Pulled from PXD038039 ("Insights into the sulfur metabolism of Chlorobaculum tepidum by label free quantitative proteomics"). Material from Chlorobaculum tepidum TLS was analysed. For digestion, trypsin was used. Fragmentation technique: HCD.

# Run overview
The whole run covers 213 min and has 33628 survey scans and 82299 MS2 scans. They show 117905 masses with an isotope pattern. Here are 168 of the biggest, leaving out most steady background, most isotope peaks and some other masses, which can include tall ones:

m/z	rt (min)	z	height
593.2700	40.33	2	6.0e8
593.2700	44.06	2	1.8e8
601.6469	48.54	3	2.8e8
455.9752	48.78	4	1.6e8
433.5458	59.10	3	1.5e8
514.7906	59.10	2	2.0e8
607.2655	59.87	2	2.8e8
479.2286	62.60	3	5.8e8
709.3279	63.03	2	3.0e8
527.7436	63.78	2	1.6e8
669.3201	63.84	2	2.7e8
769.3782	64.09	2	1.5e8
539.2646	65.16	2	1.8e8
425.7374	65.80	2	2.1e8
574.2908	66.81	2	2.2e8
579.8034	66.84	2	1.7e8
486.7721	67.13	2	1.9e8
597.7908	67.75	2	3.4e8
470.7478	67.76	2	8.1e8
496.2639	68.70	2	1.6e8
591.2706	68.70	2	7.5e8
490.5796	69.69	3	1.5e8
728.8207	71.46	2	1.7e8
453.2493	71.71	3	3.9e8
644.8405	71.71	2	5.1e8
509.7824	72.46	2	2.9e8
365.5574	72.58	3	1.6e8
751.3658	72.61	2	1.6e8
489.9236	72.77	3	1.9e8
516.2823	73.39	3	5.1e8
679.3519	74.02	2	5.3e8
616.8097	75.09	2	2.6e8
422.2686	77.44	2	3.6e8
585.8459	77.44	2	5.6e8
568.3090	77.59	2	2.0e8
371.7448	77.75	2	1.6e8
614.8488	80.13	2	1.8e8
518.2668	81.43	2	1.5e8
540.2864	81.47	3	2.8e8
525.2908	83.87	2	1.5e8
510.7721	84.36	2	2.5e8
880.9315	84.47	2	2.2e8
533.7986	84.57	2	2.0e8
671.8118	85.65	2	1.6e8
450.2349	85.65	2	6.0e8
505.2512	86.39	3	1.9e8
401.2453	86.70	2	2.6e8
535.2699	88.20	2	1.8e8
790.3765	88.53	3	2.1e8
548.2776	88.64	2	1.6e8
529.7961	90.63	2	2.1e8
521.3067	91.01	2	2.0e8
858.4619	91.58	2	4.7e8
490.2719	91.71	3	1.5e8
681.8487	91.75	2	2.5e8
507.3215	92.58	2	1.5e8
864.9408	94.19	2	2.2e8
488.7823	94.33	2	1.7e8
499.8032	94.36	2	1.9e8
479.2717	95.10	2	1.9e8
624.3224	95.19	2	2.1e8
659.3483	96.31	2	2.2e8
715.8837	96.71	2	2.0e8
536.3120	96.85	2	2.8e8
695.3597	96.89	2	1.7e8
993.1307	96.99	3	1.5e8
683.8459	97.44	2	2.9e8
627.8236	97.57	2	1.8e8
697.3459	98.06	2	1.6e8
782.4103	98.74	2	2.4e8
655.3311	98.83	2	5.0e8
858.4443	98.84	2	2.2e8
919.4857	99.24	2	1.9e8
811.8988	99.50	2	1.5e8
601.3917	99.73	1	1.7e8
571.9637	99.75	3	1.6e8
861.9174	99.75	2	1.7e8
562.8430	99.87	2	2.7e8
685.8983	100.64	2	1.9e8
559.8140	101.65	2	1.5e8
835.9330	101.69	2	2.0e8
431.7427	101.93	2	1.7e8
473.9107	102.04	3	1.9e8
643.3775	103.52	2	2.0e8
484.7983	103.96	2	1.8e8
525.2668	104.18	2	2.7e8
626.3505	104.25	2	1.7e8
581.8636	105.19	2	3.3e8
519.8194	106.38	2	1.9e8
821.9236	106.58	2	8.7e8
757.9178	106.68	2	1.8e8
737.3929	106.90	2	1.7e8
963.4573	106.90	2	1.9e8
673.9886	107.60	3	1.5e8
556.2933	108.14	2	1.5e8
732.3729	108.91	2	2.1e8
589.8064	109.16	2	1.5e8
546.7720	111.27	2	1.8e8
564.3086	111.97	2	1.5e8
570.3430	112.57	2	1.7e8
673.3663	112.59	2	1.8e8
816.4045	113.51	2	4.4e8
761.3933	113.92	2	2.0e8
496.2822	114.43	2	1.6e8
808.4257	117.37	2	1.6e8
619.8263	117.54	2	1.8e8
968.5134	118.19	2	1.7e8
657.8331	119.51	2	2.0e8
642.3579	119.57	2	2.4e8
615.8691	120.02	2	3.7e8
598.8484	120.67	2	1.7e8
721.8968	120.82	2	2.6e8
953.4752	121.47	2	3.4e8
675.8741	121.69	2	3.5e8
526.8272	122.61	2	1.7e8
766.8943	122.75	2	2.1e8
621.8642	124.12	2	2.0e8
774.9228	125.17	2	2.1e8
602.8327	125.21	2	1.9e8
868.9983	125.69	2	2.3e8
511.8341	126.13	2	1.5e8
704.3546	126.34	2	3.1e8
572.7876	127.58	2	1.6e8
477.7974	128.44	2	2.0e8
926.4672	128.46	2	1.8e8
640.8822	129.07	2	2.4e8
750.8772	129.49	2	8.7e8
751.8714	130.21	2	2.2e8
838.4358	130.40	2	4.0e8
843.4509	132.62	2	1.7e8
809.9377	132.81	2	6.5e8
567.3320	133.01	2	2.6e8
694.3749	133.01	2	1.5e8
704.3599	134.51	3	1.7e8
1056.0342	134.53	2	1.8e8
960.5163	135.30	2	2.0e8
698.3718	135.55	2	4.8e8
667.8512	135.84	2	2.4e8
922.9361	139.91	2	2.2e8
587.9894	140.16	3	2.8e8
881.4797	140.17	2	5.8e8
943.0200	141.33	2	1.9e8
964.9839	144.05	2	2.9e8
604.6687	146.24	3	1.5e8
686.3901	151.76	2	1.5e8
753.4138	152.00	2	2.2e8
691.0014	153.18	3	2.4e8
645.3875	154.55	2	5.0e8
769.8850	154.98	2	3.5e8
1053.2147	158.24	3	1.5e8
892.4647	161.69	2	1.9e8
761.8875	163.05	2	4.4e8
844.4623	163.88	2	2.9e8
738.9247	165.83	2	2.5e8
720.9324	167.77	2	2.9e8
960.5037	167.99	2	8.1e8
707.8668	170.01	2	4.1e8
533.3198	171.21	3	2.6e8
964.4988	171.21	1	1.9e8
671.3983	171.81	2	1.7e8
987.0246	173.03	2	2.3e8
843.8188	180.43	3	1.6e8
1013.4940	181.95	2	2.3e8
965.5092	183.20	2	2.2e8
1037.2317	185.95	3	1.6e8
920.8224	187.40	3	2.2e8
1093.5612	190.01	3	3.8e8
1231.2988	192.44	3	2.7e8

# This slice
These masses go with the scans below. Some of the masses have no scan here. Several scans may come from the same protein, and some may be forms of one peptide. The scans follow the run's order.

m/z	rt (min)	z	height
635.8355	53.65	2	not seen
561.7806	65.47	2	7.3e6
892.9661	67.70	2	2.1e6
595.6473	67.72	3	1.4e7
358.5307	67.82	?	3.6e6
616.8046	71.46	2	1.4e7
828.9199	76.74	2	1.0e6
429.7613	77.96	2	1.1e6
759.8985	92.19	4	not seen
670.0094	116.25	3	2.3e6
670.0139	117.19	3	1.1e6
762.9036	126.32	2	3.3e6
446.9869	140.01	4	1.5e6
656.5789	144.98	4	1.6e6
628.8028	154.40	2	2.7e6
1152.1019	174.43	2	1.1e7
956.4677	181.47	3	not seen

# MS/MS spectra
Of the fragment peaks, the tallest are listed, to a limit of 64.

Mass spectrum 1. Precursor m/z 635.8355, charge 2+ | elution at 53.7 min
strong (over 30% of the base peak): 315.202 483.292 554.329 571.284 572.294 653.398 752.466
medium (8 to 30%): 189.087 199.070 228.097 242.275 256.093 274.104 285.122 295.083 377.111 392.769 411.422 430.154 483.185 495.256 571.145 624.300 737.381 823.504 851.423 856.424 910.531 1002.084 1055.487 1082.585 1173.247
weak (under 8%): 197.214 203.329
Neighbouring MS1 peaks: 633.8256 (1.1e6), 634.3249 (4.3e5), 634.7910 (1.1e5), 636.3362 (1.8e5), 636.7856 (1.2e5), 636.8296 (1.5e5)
Matched peaks:
mz,ion
315.202,y3 +PAK
483.292,y5 +PA
554.329,y6 +A
653.398,y7 +V
752.466,y8 +V
823.504,y9 +A
910.531,y10 +S
1082.585,y12 +GD
189.087,b2 +ST
228.097,b3-H2O
430.154,b5-H2O
256.093,int. TGD-H2O
274.104,int. TGD
Match: STGDSAVVAPAPAK
ID confidence: high
Close rivals: nothing close

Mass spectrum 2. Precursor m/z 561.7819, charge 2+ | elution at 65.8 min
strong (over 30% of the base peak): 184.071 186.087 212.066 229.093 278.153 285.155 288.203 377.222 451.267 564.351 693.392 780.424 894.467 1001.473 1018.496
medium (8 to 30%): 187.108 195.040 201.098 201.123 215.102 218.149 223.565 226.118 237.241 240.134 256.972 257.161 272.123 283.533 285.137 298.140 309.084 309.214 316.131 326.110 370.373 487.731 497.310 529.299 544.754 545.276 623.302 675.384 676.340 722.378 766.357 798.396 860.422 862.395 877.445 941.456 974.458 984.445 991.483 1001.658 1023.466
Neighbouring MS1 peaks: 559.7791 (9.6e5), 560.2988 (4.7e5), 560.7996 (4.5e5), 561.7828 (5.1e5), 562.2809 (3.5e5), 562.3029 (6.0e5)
Matched peaks:
mz,ion
288.203,y2 +IR
451.267,y3 +Y
564.351,y4 +L
693.392,y5 +E
780.424,y6 +S
894.467,y7 +N
229.093,b2 +NN
675.384,y5-H2O
877.445,y7-NH3
991.483,y8-NH3
212.066,b2-NH3
326.110,b3-NH3
201.098,a2
Match: NNNSELYIR
ID confidence: high
Close rivals: nothing close

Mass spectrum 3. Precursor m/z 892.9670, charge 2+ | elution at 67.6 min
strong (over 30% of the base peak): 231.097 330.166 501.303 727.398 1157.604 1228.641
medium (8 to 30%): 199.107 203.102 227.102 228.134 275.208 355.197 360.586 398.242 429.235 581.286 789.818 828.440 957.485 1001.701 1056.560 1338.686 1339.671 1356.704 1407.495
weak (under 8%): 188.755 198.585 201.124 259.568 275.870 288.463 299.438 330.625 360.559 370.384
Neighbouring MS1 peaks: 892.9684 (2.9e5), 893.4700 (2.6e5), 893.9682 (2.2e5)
Matched peaks:
mz,ion
275.208,y2 +KK
501.303,y4 +PE
727.398,y6 +PE
1056.560,y9 +VET
1157.604,y10 +T
1228.641,y11 +A
1356.704,y12 +Q
231.097,b2 +TE
330.166,b3 +V
429.235,b4 +V
828.440,b8
957.485,b9 +E
1338.686,y12-H2O
1339.671,y12-NH3
203.102,a2
199.107,int. TP
201.124,int. TV
227.102,int. PE
228.134,int. VQ
355.197,int. PEK
398.242,int. VVQA
Match: TEVVQATVETPEPEKK
ID confidence: high
Close rivals: nothing close

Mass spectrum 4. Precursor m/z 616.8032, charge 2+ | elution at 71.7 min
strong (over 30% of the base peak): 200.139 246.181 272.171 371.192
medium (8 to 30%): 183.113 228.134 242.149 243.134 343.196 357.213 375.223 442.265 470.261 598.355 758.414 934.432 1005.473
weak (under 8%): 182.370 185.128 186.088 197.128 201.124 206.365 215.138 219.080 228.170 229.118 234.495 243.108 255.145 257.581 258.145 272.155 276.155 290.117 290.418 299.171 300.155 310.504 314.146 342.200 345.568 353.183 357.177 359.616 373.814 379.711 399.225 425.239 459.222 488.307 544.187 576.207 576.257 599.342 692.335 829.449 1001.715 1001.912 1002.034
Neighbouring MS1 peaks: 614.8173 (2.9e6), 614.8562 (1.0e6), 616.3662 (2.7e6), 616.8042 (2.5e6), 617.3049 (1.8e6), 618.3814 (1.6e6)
Matched peaks:
mz,ion
272.171,y2 +PR
692.335,y6
934.432,y8 +NQ
1005.473,y9 +A
228.134,b2 +NI
299.171,b3 +A
255.145,y2-NH3
200.139,a2
314.146,int. ANQ
Match: NIANQASFDPR
ID confidence: fairly high
Close rivals: nothing close

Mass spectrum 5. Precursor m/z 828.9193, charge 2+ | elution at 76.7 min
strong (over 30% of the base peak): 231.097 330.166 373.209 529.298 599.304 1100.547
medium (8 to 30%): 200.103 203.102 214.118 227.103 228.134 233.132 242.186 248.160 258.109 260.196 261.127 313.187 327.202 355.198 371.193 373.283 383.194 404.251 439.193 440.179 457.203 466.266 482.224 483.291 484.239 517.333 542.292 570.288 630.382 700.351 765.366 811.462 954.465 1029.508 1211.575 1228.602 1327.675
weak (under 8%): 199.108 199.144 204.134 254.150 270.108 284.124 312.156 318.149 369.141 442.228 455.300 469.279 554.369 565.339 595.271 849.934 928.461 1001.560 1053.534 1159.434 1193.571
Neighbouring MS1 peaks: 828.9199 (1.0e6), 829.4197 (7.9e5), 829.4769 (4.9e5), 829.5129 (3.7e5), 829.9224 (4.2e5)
Against scan 3, this peptide measures about 128.10 Da lighter. The peaks in common include that scan's b2 and b3. Shifted by that mass: scan 3's y4 to 373.209 (y3 here), y6 to 599.304 (y5 here), y9 to 928.461 (y8 here), y10 to 1029.508 (y9 here), y11 to 1100.547 (y10 here).
Matched peaks:
mz,ion
373.209,y3 +PEK
599.304,y5 +PE
700.351,y6 +T
928.461,y8 +VE
1029.508,y9 +T
1100.547,y10 +A
1228.602,y11 +Q
1327.675,y12 +V
231.097,b2 +TE
330.166,b3 +V
355.198,y3-H2O
484.239,y4-H2O
1211.575,y11-NH3
312.156,b3-H2O
203.102,a2
199.108,int. TP
199.144,int. VV
200.103,int. QA
227.103,int. PE
228.134,int. VQ
327.202,int. VVQ
Match: TEVVQATVETPEPEK
ID confidence: high
Close rivals: nothing close

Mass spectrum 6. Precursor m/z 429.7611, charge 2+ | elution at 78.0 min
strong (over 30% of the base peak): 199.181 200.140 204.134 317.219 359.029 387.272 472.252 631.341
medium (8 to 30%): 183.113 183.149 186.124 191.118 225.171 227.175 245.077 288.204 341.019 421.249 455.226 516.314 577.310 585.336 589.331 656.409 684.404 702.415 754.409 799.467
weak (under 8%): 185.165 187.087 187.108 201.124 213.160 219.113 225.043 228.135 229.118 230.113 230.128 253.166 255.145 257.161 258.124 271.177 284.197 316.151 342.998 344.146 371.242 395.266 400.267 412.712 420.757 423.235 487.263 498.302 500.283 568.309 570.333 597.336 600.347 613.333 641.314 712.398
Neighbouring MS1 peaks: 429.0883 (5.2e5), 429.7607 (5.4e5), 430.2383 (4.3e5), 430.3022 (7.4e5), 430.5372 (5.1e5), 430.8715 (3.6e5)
Matched peaks:
mz,ion
387.272,y3 +LVR
589.331,y5 +SD
702.415,y6 +L
472.252,b4
585.336,b5 +L
684.404,b6 +V
257.161,y2-NH3
253.166,b2-NH3
455.226,b4-NH3
568.309,b5-NH3
656.409,a6
420.757,precursor-H2O(2+)
421.249,precursor-NH3(2+)
316.151,int. LSD
Match: RLSDLVR
ID confidence: high
Close rivals: nothing close

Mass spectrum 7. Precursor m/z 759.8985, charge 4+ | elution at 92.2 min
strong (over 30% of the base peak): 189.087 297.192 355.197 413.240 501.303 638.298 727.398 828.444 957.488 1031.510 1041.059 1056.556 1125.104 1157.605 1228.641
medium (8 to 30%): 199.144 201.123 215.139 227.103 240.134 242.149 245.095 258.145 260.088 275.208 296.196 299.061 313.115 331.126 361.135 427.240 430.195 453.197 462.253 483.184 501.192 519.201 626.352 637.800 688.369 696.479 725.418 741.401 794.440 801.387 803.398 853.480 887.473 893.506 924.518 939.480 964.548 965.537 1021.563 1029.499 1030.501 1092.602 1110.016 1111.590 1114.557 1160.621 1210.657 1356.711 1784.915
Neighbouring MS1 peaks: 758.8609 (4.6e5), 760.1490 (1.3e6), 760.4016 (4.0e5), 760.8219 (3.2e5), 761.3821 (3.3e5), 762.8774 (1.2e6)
Compared with scan 3, the neutral mass is about 1251.65 Da heavier. The peaks in common include scan 3's y2, y4, y6, y9, y10, y11 and y12.
Matched peaks:
mz,ion
275.208,y2 +KK
501.303,y4 +PE
727.398,y6 +PE
828.444,y7 +T
957.488,y8 +E
1056.556,y9 +V
1157.605,y10 +T
1228.641,y11 +A
1356.711,y12 +Q
1784.915,y16
1041.059,y19(2+) +PAK
1125.104,y21(2+) +PA
1160.621,y22(2+) +A
189.087,b2 +ST
361.135,b4 +GD
519.201,b6 +SA
242.149,y4-H2O(2+)
355.197,y6-H2O(2+)
939.480,y8-H2O
501.192,b6-H2O
199.144,int. VV
201.123,int. TV
227.103,int. PE
240.134,int. APA
258.145,int. EK
260.088,int. GDS
297.192,int. PAK
331.126,int. GDSA
453.197,int. PEPE
626.352,int. PAKTEV
Match: STGDSAVVAPAPAKTEVVQATVETPEPEKK
ID confidence: high
Close rivals: nothing close

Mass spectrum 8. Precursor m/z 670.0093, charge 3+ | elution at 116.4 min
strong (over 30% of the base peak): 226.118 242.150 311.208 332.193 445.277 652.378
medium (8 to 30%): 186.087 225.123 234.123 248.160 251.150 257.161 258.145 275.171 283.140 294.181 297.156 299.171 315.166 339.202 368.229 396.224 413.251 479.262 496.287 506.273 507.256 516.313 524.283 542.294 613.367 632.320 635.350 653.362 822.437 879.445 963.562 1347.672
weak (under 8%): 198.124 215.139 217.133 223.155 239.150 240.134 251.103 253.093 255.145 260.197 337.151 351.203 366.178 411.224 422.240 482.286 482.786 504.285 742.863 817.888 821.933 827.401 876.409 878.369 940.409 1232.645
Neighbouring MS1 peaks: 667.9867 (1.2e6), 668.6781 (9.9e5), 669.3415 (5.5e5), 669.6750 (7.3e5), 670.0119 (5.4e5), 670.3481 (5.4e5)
Matched peaks:
mz,ion
248.160,y2 +TK
411.224,y3 +Y
821.933,y13(2+)
879.445,y14(2+) +D
632.320,y15(3+) +H
251.150,b2 +LH
366.178,b3 +D
223.155,a2
822.437,y13(2+) 13C
Match: LHDYAIRPIQQFDYTK
ID confidence: fairly high
Close rivals: nothing close

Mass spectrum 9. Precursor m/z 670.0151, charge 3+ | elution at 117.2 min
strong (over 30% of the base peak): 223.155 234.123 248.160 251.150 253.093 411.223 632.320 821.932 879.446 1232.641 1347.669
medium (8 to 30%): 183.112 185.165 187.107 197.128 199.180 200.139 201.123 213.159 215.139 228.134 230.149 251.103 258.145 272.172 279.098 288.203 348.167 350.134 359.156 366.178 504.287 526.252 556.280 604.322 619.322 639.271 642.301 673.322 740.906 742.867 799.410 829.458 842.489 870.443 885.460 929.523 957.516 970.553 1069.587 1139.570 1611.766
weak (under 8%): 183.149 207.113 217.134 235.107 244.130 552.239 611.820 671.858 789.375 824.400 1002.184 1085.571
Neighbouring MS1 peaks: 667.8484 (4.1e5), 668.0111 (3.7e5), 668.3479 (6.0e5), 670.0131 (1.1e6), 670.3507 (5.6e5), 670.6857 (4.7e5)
The same precursor as scan 8. The peaks in common include that scan's b2, b3, y2, y3, y13(2+), y14(2+) and y15(3+).
Matched peaks:
mz,ion
248.160,y2 +TK
411.223,y3 +Y
526.252,y4 +D
673.322,y5 +F
1139.570,y9
821.932,y13(2+)
879.446,y14(2+) +D
632.320,y15(3+) +H
251.150,b2 +LH
366.178,b3 +D
799.410,b13(2+)
230.149,y2-H2O
870.443,y14-H2O(2+)
348.167,b3-H2O
223.155,a2
350.134,int. DYA
Match: LHDYAIRPIQQFDYTK
ID confidence: high
Close rivals: nothing close

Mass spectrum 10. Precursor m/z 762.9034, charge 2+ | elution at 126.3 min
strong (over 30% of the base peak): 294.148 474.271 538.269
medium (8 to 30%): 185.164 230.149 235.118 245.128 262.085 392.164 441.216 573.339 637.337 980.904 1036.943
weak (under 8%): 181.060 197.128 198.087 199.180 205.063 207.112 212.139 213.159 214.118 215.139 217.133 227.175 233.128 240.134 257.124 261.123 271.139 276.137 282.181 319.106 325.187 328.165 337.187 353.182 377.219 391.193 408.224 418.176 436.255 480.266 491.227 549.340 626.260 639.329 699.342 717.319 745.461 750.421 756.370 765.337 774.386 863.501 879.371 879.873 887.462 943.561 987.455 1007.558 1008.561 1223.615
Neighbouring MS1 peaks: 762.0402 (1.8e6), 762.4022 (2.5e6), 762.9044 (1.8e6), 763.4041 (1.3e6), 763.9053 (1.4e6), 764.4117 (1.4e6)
Matched peaks:
mz,ion
699.342,y6
227.175,b2 +IL
391.193,y7-NH3(2+)
199.180,a2
Match: ILSEGLNVYGFGQK
ID confidence: low
Close rivals: nothing close
Likely co-fragmented peptide: VGVNM(+15.99)GSLIVPFM(+15.99)K (2+), giving y2 294.148, y3 441.216, y4 538.269, y5 637.337, y6 750.421, b8 774.386, y7 863.501, b9 887.462, y9 1007.558

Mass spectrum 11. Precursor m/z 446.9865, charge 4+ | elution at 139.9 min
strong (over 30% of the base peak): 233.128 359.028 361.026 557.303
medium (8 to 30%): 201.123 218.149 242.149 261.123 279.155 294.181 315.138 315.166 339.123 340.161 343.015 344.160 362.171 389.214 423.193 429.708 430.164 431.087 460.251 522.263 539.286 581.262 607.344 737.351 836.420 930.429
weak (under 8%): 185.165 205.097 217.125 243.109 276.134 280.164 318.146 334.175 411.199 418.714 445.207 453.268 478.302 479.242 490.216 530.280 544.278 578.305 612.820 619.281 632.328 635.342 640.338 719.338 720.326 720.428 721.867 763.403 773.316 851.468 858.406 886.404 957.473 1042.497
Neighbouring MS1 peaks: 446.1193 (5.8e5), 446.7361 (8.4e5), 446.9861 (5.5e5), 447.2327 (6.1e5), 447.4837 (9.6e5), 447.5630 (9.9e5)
Matched peaks:
mz,ion
479.242,y8(2+)
557.303,b5
957.473,b9
242.149,y4-H2O(2+)
539.286,b5-H2O
Match: TEVVQATVETPEPEKK
ID confidence: low
Close rivals: nothing close
Likely co-fragmented peptide: NTHHMIEALFK (3+), giving y2 294.181, y4 478.302, b4 490.216, y5 607.344, y6 720.428, y7 851.468

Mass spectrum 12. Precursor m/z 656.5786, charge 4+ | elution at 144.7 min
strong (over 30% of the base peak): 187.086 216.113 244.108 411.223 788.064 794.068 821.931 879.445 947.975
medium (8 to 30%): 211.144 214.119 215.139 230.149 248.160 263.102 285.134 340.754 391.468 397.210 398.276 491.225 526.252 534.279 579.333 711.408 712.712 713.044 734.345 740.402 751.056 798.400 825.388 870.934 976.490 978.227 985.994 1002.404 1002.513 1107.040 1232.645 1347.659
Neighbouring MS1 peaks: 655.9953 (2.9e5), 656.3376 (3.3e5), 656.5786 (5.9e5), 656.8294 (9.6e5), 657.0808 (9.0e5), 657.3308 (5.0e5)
Relative to scan 9, this peptide measures about 615.26 Da heavier. Recurring here: scan 9's y2, y3, y4, y13(2+) and y14(2+). Moved by the same mass, divided by the ion's charge: that scan's b13(2+) to 1107.040 (b18(2+) here).
Matched peaks:
mz,ion
248.160,y2 +TK
411.223,y3 +Y
526.252,y4 +D
740.402,y12(2+)
821.931,y13(2+) +Y
879.445,y14(2+) +D
947.975,y15(2+) +H
712.712,y17(3+) +KL
751.056,y18(3+) +D
794.068,y19(3+) +E
244.108,b2 +GW
491.225,b8(2+)
1107.040,b18(2+)
230.149,y2-H2O
870.934,y14-NH3(2+)
216.113,a2
211.144,int. PI
263.102,int. FD
713.044,y17(3+) 13C
Match: GWEDKLHDYAIRPIQQFDYTK
ID confidence: high
Close rivals: nothing close

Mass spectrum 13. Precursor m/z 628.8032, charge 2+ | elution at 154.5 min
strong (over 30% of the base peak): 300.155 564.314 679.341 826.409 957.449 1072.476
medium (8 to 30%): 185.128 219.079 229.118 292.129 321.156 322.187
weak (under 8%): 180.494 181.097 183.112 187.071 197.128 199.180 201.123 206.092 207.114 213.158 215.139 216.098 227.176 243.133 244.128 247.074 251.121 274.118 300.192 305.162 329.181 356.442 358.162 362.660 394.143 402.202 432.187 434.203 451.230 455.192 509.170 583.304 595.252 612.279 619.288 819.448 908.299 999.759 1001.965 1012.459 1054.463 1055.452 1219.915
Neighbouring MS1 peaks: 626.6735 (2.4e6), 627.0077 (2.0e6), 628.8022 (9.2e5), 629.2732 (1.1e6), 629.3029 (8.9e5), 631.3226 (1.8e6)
Matched peaks:
mz,ion
322.187,y2 +FR
451.230,y3 +E
564.314,y4 +I
679.341,y5 +D
826.409,y6 +F
957.449,y7 +M
1072.476,y8 +D
185.128,b2 +AI
300.155,b3 +D
305.162,y2-NH3
434.203,y3-NH3
1054.463,y8-H2O
1055.452,y8-NH3
201.123,int. ID-CO
215.139,int. IE-CO
219.079,int. DM-CO
229.118,int. ID
243.133,int. IE
247.074,int. DM
358.162,int. DIE
394.143,int. DMF
509.170,int. DMFD
Match: AIDMFDIEFR
ID confidence: high
Close rivals: nothing close

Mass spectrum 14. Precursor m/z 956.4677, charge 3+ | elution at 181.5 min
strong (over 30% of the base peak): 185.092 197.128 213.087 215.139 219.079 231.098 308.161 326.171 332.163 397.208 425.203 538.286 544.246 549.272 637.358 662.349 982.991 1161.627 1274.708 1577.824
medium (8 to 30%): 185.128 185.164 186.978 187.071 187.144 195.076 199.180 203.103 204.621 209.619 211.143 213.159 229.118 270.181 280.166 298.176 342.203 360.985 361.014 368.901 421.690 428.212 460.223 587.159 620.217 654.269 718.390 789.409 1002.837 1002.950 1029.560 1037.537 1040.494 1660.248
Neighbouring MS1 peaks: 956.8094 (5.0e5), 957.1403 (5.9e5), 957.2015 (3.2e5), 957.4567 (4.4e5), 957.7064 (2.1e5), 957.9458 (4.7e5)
Matched peaks:
mz,ion
549.272,y5
662.349,y6 +L
1037.537,y9 +DFI
1577.824,y14
789.409,y14(2+)
982.991,y18(2+)
1040.494,y19(2+) +D
231.098,b2 +ET
332.163,y3-NH3
460.223,y4-H2O
213.087,b2-H2O
326.171,b3-H2O
397.208,b4-H2O
544.246,b5-H2O
203.103,a2
342.203,int. LID
428.212,int. PSDK
Match: ETIAM(+15.99)LIDADNSPSDKIDFILAEMAK
ID confidence: fairly high
Close rivals: nothing close

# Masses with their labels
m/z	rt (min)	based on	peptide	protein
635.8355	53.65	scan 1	STGDSAVVAPAPAK	HTH OST-type domain-containing protein (Q8KF64)
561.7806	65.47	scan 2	NNNSELYIR	HTH OST-type domain-containing protein (Q8KF64)
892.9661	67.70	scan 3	TEVVQATVETPEPEKK	HTH OST-type domain-containing protein (Q8KF64)
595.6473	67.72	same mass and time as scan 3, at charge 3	TEVVQATVETPEPEKK	HTH OST-type domain-containing protein (Q8KF64)
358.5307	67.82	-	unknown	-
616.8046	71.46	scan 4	NIANQASFDPR	HTH OST-type domain-containing protein (Q8KF64)
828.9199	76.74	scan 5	TEVVQATVETPEPEK	HTH OST-type domain-containing protein (Q8KF64)
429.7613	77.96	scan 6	RLSDLVR	HTH OST-type domain-containing protein (Q8KF64)
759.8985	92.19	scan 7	STGDSAVVAPAPAKTEVVQATVETPEPEKK	HTH OST-type domain-containing protein (Q8KF64)
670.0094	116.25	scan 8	LHDYAIRPIQQFDYTK	HTH OST-type domain-containing protein (Q8KF64)
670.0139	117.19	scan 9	LHDYAIRPIQQFDYTK	HTH OST-type domain-containing protein (Q8KF64)
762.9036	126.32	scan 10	ILSEGLNVYGFGQK (uncertain)	HTH OST-type domain-containing protein (Q8KF64), if the peptide is right
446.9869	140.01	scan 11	TEVVQATVETPEPEKK (only a guess)	HTH OST-type domain-containing protein (Q8KF64), if the peptide is right
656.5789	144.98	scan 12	GWEDKLHDYAIRPIQQFDYTK	HTH OST-type domain-containing protein (Q8KF64)
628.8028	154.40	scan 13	AIDMFDIEFR	HTH OST-type domain-containing protein (Q8KF64)
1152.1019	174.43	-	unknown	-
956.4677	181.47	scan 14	ETIAM(+15.99)LIDADNSPSDKIDFILAEMAK	HTH OST-type domain-containing protein (Q8KF64)

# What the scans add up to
- Scans 1, 2, 3, 4, 5, 6, 7, 8, 9, 12, 13 and 14: 11 peptides of HTH OST-type domain-containing protein (CT0467, Q8KF64). These scans cover residues 6-31, 51-71, 196-206, 212-237 and 373-402 of its 426 residues. Scans 10 and 11 may belong here too.